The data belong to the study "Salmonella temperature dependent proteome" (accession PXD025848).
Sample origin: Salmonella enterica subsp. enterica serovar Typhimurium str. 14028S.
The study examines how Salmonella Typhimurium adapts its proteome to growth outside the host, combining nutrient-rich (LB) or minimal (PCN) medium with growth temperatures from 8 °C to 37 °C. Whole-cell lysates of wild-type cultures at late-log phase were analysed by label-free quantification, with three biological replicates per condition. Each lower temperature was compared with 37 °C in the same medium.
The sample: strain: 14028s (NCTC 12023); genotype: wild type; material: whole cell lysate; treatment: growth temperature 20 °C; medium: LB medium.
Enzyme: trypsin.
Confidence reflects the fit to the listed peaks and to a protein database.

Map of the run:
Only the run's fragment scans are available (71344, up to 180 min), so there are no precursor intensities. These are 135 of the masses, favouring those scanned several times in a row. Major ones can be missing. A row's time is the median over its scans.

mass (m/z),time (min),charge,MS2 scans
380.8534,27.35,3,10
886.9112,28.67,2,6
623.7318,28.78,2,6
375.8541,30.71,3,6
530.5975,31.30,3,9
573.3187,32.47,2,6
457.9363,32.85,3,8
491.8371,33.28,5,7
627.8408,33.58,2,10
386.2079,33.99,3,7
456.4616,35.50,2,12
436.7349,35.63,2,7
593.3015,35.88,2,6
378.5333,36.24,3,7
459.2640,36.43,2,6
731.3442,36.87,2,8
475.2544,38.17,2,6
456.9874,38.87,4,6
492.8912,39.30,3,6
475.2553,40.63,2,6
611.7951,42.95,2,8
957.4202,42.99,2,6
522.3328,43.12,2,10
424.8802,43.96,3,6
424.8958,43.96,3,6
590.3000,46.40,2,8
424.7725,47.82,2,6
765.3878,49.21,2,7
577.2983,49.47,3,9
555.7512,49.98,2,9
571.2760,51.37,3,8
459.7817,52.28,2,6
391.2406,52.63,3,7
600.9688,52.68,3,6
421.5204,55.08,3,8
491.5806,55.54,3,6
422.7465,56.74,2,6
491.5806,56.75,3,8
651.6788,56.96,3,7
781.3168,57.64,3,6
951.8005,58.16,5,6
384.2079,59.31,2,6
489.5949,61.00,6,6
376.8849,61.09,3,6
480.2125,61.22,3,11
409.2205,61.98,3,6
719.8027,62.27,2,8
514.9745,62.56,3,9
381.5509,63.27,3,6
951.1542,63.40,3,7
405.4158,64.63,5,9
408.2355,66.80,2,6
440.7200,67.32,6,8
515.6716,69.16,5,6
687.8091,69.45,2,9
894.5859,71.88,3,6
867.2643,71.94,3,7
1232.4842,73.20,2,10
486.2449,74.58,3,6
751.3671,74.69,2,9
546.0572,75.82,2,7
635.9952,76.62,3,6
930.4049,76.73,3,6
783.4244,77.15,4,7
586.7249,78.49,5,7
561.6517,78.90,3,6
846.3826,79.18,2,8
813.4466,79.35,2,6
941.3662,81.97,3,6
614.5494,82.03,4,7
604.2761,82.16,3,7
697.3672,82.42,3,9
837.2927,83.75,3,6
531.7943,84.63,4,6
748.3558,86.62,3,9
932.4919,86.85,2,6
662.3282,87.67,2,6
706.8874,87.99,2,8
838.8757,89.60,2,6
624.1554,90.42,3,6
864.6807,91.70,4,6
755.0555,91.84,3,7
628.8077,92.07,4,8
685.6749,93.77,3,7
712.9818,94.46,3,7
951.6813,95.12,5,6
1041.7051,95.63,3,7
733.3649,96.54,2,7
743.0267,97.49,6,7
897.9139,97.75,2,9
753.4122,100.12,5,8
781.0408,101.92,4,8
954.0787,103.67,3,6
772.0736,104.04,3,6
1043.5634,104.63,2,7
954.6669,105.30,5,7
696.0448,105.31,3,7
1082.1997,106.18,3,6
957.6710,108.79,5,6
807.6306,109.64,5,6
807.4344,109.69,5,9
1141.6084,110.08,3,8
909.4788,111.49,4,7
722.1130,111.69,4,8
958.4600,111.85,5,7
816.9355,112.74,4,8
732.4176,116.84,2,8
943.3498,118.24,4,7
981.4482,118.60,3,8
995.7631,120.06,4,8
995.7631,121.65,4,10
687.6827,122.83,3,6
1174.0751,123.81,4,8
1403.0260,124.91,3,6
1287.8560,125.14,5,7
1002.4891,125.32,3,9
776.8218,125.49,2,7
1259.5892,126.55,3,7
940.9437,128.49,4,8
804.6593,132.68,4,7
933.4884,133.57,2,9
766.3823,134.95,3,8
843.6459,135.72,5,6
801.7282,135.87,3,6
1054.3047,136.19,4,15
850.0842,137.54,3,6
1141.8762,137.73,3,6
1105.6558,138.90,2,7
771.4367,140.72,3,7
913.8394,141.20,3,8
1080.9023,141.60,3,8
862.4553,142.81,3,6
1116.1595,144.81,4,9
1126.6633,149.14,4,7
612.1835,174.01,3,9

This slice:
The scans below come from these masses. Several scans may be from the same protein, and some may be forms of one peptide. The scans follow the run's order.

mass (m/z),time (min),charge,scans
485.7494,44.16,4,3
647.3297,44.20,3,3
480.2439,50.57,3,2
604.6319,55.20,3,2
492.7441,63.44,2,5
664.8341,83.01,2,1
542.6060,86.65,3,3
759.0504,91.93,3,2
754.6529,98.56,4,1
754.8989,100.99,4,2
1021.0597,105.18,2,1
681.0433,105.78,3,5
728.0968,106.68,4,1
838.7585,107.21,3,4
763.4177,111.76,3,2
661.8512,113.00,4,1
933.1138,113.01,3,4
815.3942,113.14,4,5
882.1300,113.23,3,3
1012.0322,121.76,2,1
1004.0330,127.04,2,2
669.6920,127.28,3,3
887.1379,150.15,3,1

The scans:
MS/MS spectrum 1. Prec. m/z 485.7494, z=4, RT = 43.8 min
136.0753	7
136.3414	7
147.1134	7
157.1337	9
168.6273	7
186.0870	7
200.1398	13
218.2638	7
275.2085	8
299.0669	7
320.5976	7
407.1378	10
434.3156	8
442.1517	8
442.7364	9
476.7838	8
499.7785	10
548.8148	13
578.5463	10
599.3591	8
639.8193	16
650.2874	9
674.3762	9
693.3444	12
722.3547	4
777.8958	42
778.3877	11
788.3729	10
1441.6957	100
Candidate: ASNLLYTRNDVSESDKK (90%)
From: DNA protection during starvation protein (dps, Q7CQV9)
Peak assignments: y(1) (147.1134) | y(2) (275.2085) | y(6) (693.3444) | y(11)++ (639.8193) | y(12) (1441.6957) | y(13)++ (777.8958) | immonium Y (136.0753)

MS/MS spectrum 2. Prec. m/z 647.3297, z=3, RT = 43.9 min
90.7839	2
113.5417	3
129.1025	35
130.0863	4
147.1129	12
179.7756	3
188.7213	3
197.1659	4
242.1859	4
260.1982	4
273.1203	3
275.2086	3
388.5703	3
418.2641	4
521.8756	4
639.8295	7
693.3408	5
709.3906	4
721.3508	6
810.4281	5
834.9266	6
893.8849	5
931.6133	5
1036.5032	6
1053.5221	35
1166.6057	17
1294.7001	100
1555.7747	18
Same neutral mass as scan 1, at another charge and at about the same time. The peaks in common include scan 1's y(1), y(2) and y(6).
Candidate: ASNLLYTRNDVSESDKK (90%)
From: DNA protection during starvation protein (dps, Q7CQV9)
Peak assignments: y(1) (147.1129) | y(2) (275.2086) | y(6) (693.3408) | y(12)++ (721.3508) | b(3) (273.1203) | y(1)-H2O (129.1025) | y(1)-NH3 (130.0863)
Probable co-eluting peptide: KLNETYQSALK/2 at m/z 647.85, with b(2) (242.1859) | y(2) (260.1982) | y(4) (418.2641) | y(6) (709.3906) | y(9) (1053.5221) | y(10) (1166.6057)

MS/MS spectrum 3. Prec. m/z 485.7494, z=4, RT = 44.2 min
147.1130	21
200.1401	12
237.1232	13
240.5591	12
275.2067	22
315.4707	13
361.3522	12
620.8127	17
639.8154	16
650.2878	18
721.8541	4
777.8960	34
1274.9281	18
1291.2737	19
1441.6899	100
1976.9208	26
Same precursor as scan 1 and at about the same time. Recurring here: that scan's y(1), y(2), y(11)++, y(12) and y(13)++.
Candidate: ASNLLYTRNDVSESDKK (90%)
From: DNA protection during starvation protein (dps, Q7CQV9)
Peak assignments: y(1) (147.1130) | y(2) (275.2067) | y(11)++ (639.8154) | y(12) (1441.6899) | y(13)++ (777.8960)

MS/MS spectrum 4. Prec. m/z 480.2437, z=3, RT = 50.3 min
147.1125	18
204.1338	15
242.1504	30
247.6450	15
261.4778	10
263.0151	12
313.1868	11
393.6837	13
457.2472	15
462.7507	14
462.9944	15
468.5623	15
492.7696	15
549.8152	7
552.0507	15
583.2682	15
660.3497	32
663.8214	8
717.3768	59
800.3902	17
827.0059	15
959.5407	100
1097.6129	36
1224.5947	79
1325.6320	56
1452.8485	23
Candidate: no reliable match

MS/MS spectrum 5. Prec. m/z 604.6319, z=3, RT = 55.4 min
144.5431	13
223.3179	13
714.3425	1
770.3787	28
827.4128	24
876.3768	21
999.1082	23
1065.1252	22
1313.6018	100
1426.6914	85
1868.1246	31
Candidate: ASNLLYTRNDVSESDK (90%)
From: DNA protection during starvation protein (dps, Q7CQV9)
Peak assignments: y(11) (1313.6018) | y(12) (1426.6914) | y(13)++ (770.3787) | y(14)++ (827.4128)

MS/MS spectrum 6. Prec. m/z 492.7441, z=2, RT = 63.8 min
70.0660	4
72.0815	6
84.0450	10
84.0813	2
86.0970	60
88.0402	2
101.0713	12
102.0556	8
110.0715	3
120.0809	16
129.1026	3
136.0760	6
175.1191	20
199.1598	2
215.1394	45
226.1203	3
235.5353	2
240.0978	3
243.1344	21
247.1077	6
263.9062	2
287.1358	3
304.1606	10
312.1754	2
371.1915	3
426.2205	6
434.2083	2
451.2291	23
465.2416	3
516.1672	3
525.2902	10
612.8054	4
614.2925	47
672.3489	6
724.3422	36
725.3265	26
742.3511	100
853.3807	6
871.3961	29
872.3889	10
Candidate: LEQYFER (99%)
From: Ribosome hibernation promoting factor (hpf, P26983)
Peak assignments: y(1) (175.1191) | y(2) (304.1606) | y(3) (451.2291) | y(4) (614.2925) | y(5) (742.3511) | y(6) (871.3961) | b(2) (243.1344) | b(3) (371.1915) | y(2)-NH3 (287.1358) | y(3)-NH3 (434.2083) | y(5)-H2O (724.3422) | y(5)-NH3 (725.3265) | y(6)-H2O (853.3807) | a(2) (215.1394) | immonium E-H2O (84.0450) | immonium L/I (86.0970) | immonium Q (101.0713) | immonium E (102.0556) | immonium F (120.0809) | immonium Y (136.0760)

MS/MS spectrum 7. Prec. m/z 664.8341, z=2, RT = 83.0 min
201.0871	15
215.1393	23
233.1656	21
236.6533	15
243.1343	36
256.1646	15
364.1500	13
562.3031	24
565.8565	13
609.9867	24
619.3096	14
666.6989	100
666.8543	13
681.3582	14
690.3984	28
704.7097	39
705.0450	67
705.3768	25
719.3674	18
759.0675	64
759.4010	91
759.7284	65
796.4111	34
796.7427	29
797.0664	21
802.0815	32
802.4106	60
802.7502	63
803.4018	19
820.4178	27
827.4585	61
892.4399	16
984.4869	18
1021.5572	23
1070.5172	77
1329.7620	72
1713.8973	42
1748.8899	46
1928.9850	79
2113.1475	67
Candidate: no confident match
Part of the spectrum fits: AAIEYAITNDRDSVTLVHKGNIMK/4 at m/z 665.60, with b(3) (256.1646) | y(5) (562.3031) | b(6) (619.3096) | y(6) (690.3984) | y(7) (827.4585)

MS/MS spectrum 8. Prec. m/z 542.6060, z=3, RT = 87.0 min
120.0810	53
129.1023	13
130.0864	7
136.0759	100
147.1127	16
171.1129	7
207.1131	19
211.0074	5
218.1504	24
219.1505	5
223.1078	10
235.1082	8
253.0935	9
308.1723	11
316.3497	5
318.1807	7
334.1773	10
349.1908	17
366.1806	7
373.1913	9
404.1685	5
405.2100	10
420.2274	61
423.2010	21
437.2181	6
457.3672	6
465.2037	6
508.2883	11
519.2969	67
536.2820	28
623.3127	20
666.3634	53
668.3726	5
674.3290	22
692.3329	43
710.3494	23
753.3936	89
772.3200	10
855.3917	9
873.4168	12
Candidate: VAHDISSYSFVAMAK (99%)
From: Enoyl-[acyl-carrier-protein] reductase [NADH] FabI (fabI, P16657)
Peak assignments: y(1) (147.1127) | y(2) (218.1504) | y(3) (349.1908) | y(4) (420.2274) | y(5) (519.2969) | y(6) (666.3634) | y(7) (753.3936) | b(2) (171.1129) | b(3) (308.1723) | b(4) (423.2010) | b(5) (536.2820) | b(6) (623.3127) | b(7) (710.3494) | b(8) (873.4168) | y(1)-H2O (129.1023) | y(1)-NH3 (130.0864) | b(7)-H2O (692.3329) | b(8)-H2O (855.3917) | a(5) (508.2883) | int SF-CO (207.1131) | int SF (235.1082) | int HD (253.0935) | int FVA (318.1807) | int SFV (334.1773) | int HDI (366.1806) | int VAMA (373.1913) | int AHDI (437.2181) | immonium F (120.0810) | immonium Y (136.0759)

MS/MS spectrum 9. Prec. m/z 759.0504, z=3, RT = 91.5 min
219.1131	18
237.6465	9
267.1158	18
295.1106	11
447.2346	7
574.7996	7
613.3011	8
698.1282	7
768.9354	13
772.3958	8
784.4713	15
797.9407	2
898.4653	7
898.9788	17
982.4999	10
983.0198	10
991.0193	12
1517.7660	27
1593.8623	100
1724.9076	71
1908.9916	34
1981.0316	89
Candidate: YMANAMGPEGVRVN(+0.98)AISAGPIR (80%)
From: Enoyl-[acyl-carrier-protein] reductase [NADH] FabI (fabI, P16657), if the peptide is right
Peak assignments: y(8) (784.4713) | y(15)++ (768.9354) | y(16) (1593.8623) | y(17) (1724.9076) | y(18)++ (898.4653) | y(20) (1981.0316) | y(20)++ (991.0193) | b(2) (295.1106) | y(20)-NH3++ (982.4999) | a(2) (267.1158)

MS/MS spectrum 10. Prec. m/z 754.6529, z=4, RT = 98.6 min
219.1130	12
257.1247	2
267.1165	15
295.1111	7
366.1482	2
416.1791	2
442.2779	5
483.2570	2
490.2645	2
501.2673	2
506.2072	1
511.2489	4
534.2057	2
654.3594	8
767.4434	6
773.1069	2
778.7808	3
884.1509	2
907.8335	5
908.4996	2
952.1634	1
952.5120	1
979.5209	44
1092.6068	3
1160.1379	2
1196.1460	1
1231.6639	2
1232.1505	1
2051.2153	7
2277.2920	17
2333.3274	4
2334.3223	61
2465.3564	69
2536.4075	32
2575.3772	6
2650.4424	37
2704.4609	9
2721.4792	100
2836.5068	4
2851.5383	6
Candidate: YMANAMGPEGVRVNAISAGPIRTLAASGIK (60%)
From: Enoyl-[acyl-carrier-protein] reductase [NADH] FabI (fabI, P16657), if the peptide is right
Peak assignments: y(21) (2051.2153) | y(23) (2277.2920) | y(24) (2334.3223) | y(24)+++ (778.7808) | y(25) (2465.3564) | y(26) (2536.4075) | y(27) (2650.4424) | y(27)+++ (884.1509) | y(28) (2721.4792) | y(28)+++ (907.8335) | b(2) (295.1111) | b(3) (366.1482) | y(28)-NH3 (2704.4609) | b(5)-NH3 (534.2057) | a(2) (267.1165) | int ANA (257.1247) | int RTLA (442.2779)

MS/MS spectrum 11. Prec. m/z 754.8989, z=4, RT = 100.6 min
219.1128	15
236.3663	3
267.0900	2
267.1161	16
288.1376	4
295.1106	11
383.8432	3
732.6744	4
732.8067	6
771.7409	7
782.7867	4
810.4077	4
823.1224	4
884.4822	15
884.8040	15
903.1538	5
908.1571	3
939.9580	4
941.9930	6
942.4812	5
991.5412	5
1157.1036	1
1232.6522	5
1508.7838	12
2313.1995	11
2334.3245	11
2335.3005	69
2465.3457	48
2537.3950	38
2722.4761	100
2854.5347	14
Candidate: YMANAMGPEGVRVN(+0.98)AISAGPIRTLAASGIK (25%) / YMAN(+0.98)AMGPEGVRVNAISAGPIRTLAASGIK (20%)
The doubt is over which residue is modified.
From: Enoyl-[acyl-carrier-protein] reductase [NADH] FabI (fabI, P16657), if the peptide is right
Peak assignments for the leading candidate: y(24) (2335.3005) | y(26) (2537.3950) | y(27)+++ (884.4822) | y(28) (2722.4761) | y(28)+++ (908.1571) | b(2) (295.1106) | a(2) (267.1161) | precursor++ (1508.7838)

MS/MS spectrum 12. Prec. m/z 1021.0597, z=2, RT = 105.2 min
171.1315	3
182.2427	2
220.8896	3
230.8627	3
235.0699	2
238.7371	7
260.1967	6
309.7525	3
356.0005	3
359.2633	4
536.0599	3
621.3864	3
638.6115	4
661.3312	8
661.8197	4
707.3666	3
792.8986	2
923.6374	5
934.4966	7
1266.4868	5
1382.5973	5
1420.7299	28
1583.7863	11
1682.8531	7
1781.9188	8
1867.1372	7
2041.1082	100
Candidate: LEQYFERINQVYVVLK (90%)
From: Ribosome hibernation promoting factor (hpf, P26983)
Peak assignments: y(2) (260.1967) | y(3) (359.2633) | b(10)++ (661.3312) | b(11) (1420.7299) | b(12) (1583.7863) | b(13) (1682.8531) | b(14) (1781.9188) | precursor (2041.1082)

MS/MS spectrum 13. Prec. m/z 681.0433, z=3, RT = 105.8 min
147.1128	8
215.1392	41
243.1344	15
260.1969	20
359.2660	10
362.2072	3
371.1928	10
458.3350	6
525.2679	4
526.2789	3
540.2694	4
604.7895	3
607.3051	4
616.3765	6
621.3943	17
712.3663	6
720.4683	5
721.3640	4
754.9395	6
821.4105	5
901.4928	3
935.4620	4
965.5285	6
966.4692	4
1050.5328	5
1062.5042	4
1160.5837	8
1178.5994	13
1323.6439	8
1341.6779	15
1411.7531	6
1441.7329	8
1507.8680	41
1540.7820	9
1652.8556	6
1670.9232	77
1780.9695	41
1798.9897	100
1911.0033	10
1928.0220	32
Relative to scan 6, this peptide measures about 1056.63 Da heavier. The peaks in common include that scan's b(2) and b(3). Shifted by that mass: scan 6's y(3) to 1507.8680 (y(12) here), y(4) to 1670.9232 (y(13) here), y(5) to 1798.9897 (y(14) here), y(6) to 1928.0220 (y(15) here).
Candidate: LEQYFERINQVYVVLK (99%)
From: Ribosome hibernation promoting factor (hpf, P26983)
Peak assignments: y(1) (147.1128) | y(2) (260.1969) | y(3) (359.2660) | y(4) (458.3350) | y(5) (621.3943) | y(6) (720.4683) | y(10)++ (616.3765) | y(12) (1507.8680) | y(13) (1670.9232) | y(14) (1798.9897) | y(15) (1928.0220) | b(2) (243.1344) | b(3) (371.1928) | b(7) (966.4692) | y(14)-H2O (1780.9695) | y(15)-NH3 (1911.0033) | a(2) (215.1392) | int VYV (362.2072)

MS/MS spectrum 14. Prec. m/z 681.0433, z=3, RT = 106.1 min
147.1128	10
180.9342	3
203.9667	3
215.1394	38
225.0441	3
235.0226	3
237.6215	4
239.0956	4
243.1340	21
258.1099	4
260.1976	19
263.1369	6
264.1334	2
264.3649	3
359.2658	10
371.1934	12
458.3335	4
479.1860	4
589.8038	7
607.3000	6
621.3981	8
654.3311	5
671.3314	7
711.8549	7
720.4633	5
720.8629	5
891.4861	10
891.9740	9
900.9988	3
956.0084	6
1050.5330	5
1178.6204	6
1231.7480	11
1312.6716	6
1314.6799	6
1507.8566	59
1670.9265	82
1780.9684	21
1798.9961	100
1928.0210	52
Same precursor as scan 13 and at about the same time. Recurring here: that scan's y(3), y(4), y(5), y(6), y(12), y(13), y(14) and y(15).
Candidate: LEQYFERINQVYVVLK (99%)
From: Ribosome hibernation promoting factor (hpf, P26983)
Peak assignments: y(1) (147.1128) | y(2) (260.1976) | y(3) (359.2658) | y(4) (458.3335) | y(5) (621.3981) | y(6) (720.4633) | y(10) (1231.7480) | y(12) (1507.8566) | y(13) (1670.9265) | y(14) (1798.9961) | y(15) (1928.0210) | b(2) (243.1340) | b(3) (371.1934) | y(14)-H2O (1780.9684) | y(14)-NH3++ (891.4861) | y(15)-NH3++ (956.0084) | a(2) (215.1394) | int EQ (258.1099) | int VY (263.1369)

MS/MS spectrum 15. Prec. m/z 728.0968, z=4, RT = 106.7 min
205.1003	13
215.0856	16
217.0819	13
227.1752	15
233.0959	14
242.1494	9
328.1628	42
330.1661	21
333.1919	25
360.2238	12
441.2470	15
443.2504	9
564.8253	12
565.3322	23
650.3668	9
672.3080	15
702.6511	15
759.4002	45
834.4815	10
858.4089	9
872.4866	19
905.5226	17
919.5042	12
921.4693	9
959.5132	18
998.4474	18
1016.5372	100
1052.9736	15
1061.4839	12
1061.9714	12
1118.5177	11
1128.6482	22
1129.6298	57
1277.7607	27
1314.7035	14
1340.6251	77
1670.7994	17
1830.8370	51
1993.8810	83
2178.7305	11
Candidate: MTISELLQYC(+57.02)MAKPGAEQSVHSDWK (90%)
From: Cytoplasmic protein (yjbR, A0A0F6BA96)
Peak assignments: y(2) (333.1919) | y(5) (672.3080) | y(7) (858.4089) | y(12) (1340.6251) | y(15) (1670.7994) | y(16) (1830.8370) | y(17) (1993.8810) | y(18)++ (1061.4839) | b(2) (233.0959) | y(18)-NH3++ (1052.9736) | b(2)-H2O (215.0856) | b(3)-H2O (328.1628) | a(2) (205.1003) | int SE (217.0819) | int LL (227.1752) | int LQ (242.1494) | int ISE (330.1661) | int ISEL (443.2504)
Probable co-eluting peptide: RGVLKPGVELVEPTSGNTGIALAYVAAAR/4 at m/z 728.16, with y(6) (650.3668) | y(8) (834.4815) | y(9) (905.5226) | b(12) (1277.7607)

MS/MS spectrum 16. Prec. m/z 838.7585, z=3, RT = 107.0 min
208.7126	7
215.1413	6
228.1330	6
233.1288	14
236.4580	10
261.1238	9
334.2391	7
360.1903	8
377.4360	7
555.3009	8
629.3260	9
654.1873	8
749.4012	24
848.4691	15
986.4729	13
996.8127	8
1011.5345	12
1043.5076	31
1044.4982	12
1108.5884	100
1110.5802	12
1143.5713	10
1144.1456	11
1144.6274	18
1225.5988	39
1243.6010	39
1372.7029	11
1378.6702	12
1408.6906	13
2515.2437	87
Candidate: TEREIELDGVTYPYVTIDVSSK (90%)
From: Large ribosomal subunit protein bL31B (rpmE2, P66193)
Peak assignments: y(7) (749.4012) | y(8) (848.4691) | y(9) (1011.5345) | y(10) (1108.5884) | y(12) (1372.7029) | b(5) (629.3260) | b(8) (986.4729) | b(9) (1043.5076) | b(11) (1243.6010) | b(11)-H2O (1225.5988) | int YP-CO (233.1288) | int YP (261.1238) | int PYV (360.1903)

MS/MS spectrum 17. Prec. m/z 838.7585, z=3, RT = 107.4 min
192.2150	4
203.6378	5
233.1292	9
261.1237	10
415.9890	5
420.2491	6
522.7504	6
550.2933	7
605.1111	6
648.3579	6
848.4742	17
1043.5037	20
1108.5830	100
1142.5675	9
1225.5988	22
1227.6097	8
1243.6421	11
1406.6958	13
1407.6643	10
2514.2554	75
The same precursor as scan 16 and at about the same time. The peaks in common include scan 16's b(9), y(8) and y(10).
Candidate: TEREIELDGVTYPYVTIDVSSK (90%)
From: Large ribosomal subunit protein bL31B (rpmE2, P66193)
Peak assignments: y(4) (420.2491) | y(6) (648.3579) | y(8) (848.4742) | y(10) (1108.5830) | b(9) (1043.5037) | b(10) (1142.5675) | b(12) (1406.6958) | b(11)-H2O (1225.5988) | precursor (2514.2554) | int YP-CO (233.1292) | int YP (261.1237)

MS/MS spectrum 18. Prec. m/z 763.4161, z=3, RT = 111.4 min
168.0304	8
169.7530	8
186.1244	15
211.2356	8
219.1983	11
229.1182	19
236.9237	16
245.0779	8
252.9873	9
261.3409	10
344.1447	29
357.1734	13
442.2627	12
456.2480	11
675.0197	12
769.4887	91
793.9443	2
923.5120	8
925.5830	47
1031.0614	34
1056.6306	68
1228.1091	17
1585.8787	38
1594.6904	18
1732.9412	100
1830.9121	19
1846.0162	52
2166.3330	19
Candidate: VEDVLFAMVKEVEGRPAASLK (90%)
From: Cytoplasmic protein (yjbR, A0A0F6BA96)
Peak assignments: y(15) (1585.8787) | y(16) (1732.9412) | y(17) (1846.0162) | y(17)++ (923.5120) | b(2) (229.1182) | b(3) (344.1447) | y(9)-NH3++ (456.2480)

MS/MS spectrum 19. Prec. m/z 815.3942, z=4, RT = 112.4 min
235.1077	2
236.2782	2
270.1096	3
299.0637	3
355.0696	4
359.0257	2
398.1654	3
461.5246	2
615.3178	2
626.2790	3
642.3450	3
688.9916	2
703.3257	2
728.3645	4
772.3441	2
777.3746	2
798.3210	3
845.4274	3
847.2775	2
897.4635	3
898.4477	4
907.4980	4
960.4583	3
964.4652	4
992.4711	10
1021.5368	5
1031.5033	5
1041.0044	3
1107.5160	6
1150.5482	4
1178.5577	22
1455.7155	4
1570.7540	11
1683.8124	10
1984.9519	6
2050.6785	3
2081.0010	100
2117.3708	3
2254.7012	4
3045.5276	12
Candidate: FDGFVHSIGFAPGDQLDGDYVNAVTREGFK (90%)
From: Enoyl-[acyl-carrier-protein] reductase [NADH] FabI (fabI, P16657)
Peak assignments: y(8) (907.4980) | y(9) (1021.5368) | y(11)++ (642.3450) | y(13) (1455.7155) | y(13)++ (728.3645) | y(14) (1570.7540) | y(15) (1683.8124) | y(18)++ (992.4711) | y(19) (2081.0010) | y(19)++ (1041.0044) | y(25)+++ (898.4477) | b(6) (703.3257) | b(9) (960.4583) | b(10) (1107.5160) | b(11) (1178.5577) | y(14)-NH3++ (777.3746) | b(7)-H2O (772.3441) | a(2) (235.1077) | int PGD (270.1096) | int PGDQ (398.1654) | int PGDQLD (626.2790)

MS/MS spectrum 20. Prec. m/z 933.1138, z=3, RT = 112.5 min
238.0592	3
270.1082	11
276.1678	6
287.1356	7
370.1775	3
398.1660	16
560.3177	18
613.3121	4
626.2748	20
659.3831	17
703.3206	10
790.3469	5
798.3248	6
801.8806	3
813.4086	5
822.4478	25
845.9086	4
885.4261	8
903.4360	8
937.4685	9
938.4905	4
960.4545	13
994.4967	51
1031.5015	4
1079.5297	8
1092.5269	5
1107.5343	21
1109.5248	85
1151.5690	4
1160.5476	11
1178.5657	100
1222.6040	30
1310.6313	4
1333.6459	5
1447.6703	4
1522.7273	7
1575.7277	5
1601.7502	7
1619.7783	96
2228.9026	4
Compared with scan 19, this peptide measures about 461.23 Da lighter. Recurring here: scan 19's b(6), b(9), b(10) and b(11). Moved by the same mass: scan 19's y(9) to 560.3177 (y(5) here), y(13) to 994.4967 (y(9) here), y(14) to 1109.5248 (y(10) here), y(15) to 1222.6040 (y(11) here), y(19) to 1619.7783 (y(15) here).
Candidate: FDGFVHSIGFAPGDQLDGDYVNAVTR (99%)
From: Enoyl-[acyl-carrier-protein] reductase [NADH] FabI (fabI, P16657)
Peak assignments: y(2) (276.1678) | y(5) (560.3177) | y(6) (659.3831) | y(7) (822.4478) | y(8) (937.4685) | y(9) (994.4967) | y(10) (1109.5248) | y(11) (1222.6040) | y(14) (1522.7273) | y(15) (1619.7783) | y(16)++ (845.9086) | b(6) (703.3206) | b(7) (790.3469) | b(8) (903.4360) | b(9) (960.4545) | b(10) (1107.5343) | b(11) (1178.5657) | b(14) (1447.6703) | b(15) (1575.7277) | y(12)-NH3 (1333.6459) | y(15)-H2O (1601.7502) | y(15)-NH3++ (801.8806) | b(8)-H2O (885.4261) | b(11)-H2O (1160.5476) | a(10) (1079.5297) | int PGD (270.1082) | int PGDQ (398.1660) | int PGDQLD (626.2748)

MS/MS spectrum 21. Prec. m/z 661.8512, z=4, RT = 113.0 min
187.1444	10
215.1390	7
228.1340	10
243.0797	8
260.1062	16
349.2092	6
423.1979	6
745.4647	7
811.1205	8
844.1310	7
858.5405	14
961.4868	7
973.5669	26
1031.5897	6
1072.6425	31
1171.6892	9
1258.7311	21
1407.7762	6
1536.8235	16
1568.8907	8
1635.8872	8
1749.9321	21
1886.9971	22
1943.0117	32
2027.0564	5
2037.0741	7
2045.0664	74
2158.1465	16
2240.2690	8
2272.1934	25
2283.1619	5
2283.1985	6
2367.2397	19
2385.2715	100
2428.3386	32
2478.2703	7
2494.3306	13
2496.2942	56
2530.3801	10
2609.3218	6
Candidate: MQLNITGHNVEITEALREFVTTK (90%)
From: Ribosome hibernation promoting factor (hpf, P26983)
Peak assignments: y(3) (349.2092) | y(12) (1407.7762) | y(13) (1536.8235) | y(14) (1635.8872) | y(15) (1749.9321) | y(16) (1886.9971) | y(18) (2045.0664) | y(19) (2158.1465) | y(20) (2272.1934) | y(21) (2385.2715) | b(2) (260.1062) | y(18)-H2O (2027.0564) | y(21)-H2O (2367.2397) | y(22)-NH3 (2496.2942) | b(2)-NH3 (243.0797) | int LN (228.1340)
Probable co-eluting peptide: LTGMAFRVPTPNVSVVDLTVRLEK/4 at m/z 661.37, with b(2) (215.1390) | y(7) (858.5405) | y(8) (973.5669) | y(11) (1258.7311) | y(14) (1568.8907) | y(20) (2240.2690) | y(22) (2428.3386)

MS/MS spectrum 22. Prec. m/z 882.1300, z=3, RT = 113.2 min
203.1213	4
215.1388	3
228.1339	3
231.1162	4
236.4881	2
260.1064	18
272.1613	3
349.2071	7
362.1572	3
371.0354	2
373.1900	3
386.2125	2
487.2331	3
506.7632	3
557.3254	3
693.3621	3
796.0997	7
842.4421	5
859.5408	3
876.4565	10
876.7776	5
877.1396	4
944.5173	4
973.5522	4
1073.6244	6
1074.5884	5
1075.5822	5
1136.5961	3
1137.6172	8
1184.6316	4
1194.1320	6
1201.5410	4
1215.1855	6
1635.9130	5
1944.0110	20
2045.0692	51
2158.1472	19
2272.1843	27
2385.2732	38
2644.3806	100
Same neutral mass as scan 21, at another charge and at about the same time. Recurring here: scan 21's b(2), y(3), y(18), y(19), y(20) and y(21).
Candidate: MQLNITGHNVEITEALREFVTTK (90%)
From: Ribosome hibernation promoting factor (hpf, P26983)
Peak assignments: y(3) (349.2071) | y(17) (1944.0110) | y(18) (2045.0692) | y(19) (2158.1472) | y(20) (2272.1843) | y(20)++ (1136.5961) | y(21) (2385.2732) | b(2) (260.1064) | b(3) (373.1900) | b(4) (487.2331) | y(21)-NH3++ (1184.6316) | precursor-NH3+++ (876.4565) | precursor (2644.3806) | int IT (215.1388) | int LN (228.1339) | int ITG (272.1613)

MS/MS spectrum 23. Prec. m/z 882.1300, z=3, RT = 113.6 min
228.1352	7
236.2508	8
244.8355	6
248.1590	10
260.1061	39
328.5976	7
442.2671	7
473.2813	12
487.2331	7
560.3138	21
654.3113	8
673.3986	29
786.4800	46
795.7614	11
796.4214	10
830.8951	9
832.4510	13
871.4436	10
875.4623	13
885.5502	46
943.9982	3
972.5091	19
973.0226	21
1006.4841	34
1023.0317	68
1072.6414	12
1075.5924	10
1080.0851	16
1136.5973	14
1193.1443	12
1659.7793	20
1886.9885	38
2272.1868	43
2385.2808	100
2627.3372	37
Same precursor as scan 22 and at about the same time. Shared peaks include that scan's b(2), b(4), y(20), y(20)++ and y(21).
Candidate: MQLNITGHNVEITEALREFVTTK (90%)
From: Ribosome hibernation promoting factor (hpf, P26983)
Peak assignments: y(2) (248.1590) | y(15)++ (875.4623) | y(16) (1886.9885) | y(16)++ (943.9982) | y(17)++ (972.5091) | y(18)++ (1023.0317) | y(20) (2272.1868) | y(20)++ (1136.5973) | y(21) (2385.2808) | y(21)++ (1193.1443) | y(21)+++ (795.7614) | b(2) (260.1061) | b(4) (487.2331) | int LN (228.1352) | int LNIT (442.2671)
Probable co-eluting peptide: IKGFSGEDATPALEGADVVLISAGVAR/3 at m/z 881.81, with y(5) (473.2813) | y(6) (560.3138) | y(7) (673.3986) | y(8) (786.4800) | y(9) (885.5502) | b(10) (1006.4841) | b(17) (1659.7793)

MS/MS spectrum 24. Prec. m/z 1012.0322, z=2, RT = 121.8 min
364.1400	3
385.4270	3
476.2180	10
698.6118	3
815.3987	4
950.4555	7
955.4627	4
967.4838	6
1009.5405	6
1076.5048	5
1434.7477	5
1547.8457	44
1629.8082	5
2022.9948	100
Candidate: TM(+15.99)LNPGSALLTLSYLGAER (60%)
From: Enoyl-[acyl-carrier-protein] reductase [NADH] FabI (fabI, P16657), if the peptide is right
Peak assignments: y(9) (1009.5405) | y(15) (1547.8457) | b(4) (476.2180)

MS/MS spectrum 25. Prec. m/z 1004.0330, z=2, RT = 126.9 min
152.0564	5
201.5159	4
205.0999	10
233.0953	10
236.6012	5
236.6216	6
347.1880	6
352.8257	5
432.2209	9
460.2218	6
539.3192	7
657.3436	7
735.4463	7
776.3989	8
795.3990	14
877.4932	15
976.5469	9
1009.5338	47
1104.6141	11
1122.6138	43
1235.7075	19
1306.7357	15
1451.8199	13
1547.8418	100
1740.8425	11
Candidate: TMLNPGSALLTLSYLGAER (90%)
From: Enoyl-[acyl-carrier-protein] reductase [NADH] FabI (fabI, P16657)
Peak assignments: y(4) (432.2209) | y(7) (795.3990) | y(9) (1009.5338) | y(10) (1122.6138) | y(11) (1235.7075) | y(12) (1306.7357) | y(15) (1547.8418) | b(2) (233.0953) | b(4) (460.2218) | y(10)-H2O (1104.6141) | a(2) (205.0999) | int PGSALL (539.3192)

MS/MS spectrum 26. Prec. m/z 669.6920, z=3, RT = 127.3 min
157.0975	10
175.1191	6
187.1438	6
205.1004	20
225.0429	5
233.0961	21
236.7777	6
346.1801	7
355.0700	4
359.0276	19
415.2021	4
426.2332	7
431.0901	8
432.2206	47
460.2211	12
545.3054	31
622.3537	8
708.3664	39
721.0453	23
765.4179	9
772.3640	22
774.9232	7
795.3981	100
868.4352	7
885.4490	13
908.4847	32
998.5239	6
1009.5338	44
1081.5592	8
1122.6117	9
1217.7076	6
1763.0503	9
Same neutral mass as scan 25, at another charge and at about the same time. The peaks in common include that scan's b(2), b(4), y(4), y(7), y(9) and y(10).
Candidate: TMLNPGSALLTLSYLGAER (99%)
From: Enoyl-[acyl-carrier-protein] reductase [NADH] FabI (fabI, P16657)
Peak assignments: y(1) (175.1191) | y(4) (432.2206) | y(5) (545.3054) | y(6) (708.3664) | y(7) (795.3981) | y(8) (908.4847) | y(9) (1009.5338) | y(10) (1122.6117) | b(2) (233.0961) | b(3) (346.1801) | b(4) (460.2211) | b(8) (772.3640) | b(9) (885.4490) | b(10) (998.5239) | y(15)-H2O++ (765.4179) | b(11)-H2O (1081.5592) | a(2) (205.1004) | int PGSAL (426.2332)

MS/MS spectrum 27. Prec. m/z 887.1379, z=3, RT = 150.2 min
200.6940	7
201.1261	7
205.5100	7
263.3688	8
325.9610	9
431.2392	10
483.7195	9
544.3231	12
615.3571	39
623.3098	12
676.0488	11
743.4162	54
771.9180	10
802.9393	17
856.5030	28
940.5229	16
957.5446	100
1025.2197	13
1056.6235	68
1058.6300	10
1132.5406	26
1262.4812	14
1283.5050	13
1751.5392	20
Candidate: LDNETMTLDVIASSLVTLQALNAAR (90%)
From: Multiphosphoryl transfer protein (fruB, P17127)
Peak assignments: y(4) (431.2392) | y(5) (544.3231) | y(6) (615.3571) | y(7) (743.4162) | y(8) (856.5030) | y(9) (957.5446) | y(10) (1056.6235) | b(10) (1132.5406) | y(9)-NH3 (940.5229) | a(2) (201.1261)

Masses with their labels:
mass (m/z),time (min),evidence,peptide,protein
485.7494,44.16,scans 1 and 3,ASNLLYTRNDVSESDKK,dps
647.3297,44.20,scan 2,ASNLLYTRNDVSESDKK,dps
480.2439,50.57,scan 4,no label,-
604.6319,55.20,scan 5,ASNLLYTRNDVSESDK,dps
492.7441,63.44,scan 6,LEQYFER,hpf
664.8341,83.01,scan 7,no label,-
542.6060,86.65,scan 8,VAHDISSYSFVAMAK,fabI
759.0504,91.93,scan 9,YMANAMGPEGVRVN(+0.98)AISAGPIR (uncertain),"fabI, if the peptide is right"
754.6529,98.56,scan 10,YMANAMGPEGVRVNAISAGPIRTLAASGIK (uncertain),"fabI, if the peptide is right"
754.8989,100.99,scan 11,YMANAMGPEGVRVN(+0.98)AISAGPIRTLAASGIK (only a guess),"fabI, if the peptide is right"
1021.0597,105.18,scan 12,LEQYFERINQVYVVLK,hpf
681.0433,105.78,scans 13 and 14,LEQYFERINQVYVVLK,hpf
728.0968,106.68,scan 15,MTISELLQYC(+57.02)MAKPGAEQSVHSDWK,yjbR
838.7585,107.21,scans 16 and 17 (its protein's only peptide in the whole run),TEREIELDGVTYPYVTIDVSSK,rpmE2 (rests on one peptide)
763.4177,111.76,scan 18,VEDVLFAMVKEVEGRPAASLK,yjbR
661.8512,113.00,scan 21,MQLNITGHNVEITEALREFVTTK,hpf
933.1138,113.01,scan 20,FDGFVHSIGFAPGDQLDGDYVNAVTR,fabI
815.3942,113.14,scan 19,FDGFVHSIGFAPGDQLDGDYVNAVTREGFK,fabI
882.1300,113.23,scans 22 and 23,MQLNITGHNVEITEALREFVTTK,hpf
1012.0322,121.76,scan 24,TM(+15.99)LNPGSALLTLSYLGAER (uncertain),"fabI, if the peptide is right"
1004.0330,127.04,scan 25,TMLNPGSALLTLSYLGAER,fabI
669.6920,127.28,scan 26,TMLNPGSALLTLSYLGAER,fabI
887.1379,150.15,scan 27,LDNETMTLDVIASSLVTLQALNAAR,fruB

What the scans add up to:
- Scans 1, 2, 3 and 5: 2 peptides of DNA protection during starvation protein (dps, Q7CQV9). These scans cover residues 11-27 of its 167 residues.
- Scans 6, 12, 13, 14, 21, 22 and 23: 3 peptides of Ribosome hibernation promoting factor (hpf, P26983). These scans cover residues 1-23 and 27-42 of its 95 residues.
- Scans 8, 19, 20, 25 and 26: 4 peptides of Enoyl-[acyl-carrier-protein] reductase [NADH] FabI (fabI, P16657). These scans cover residues 85-129 and 133-151 of its 262 residues. Scans 9, 10, 11 and 24 may belong here too.
- Scans 15 and 18: 2 peptides of Cytoplasmic protein (yjbR, A0A0F6BA96). These scans cover residues 1-25 and 31-51 of its 118 residues.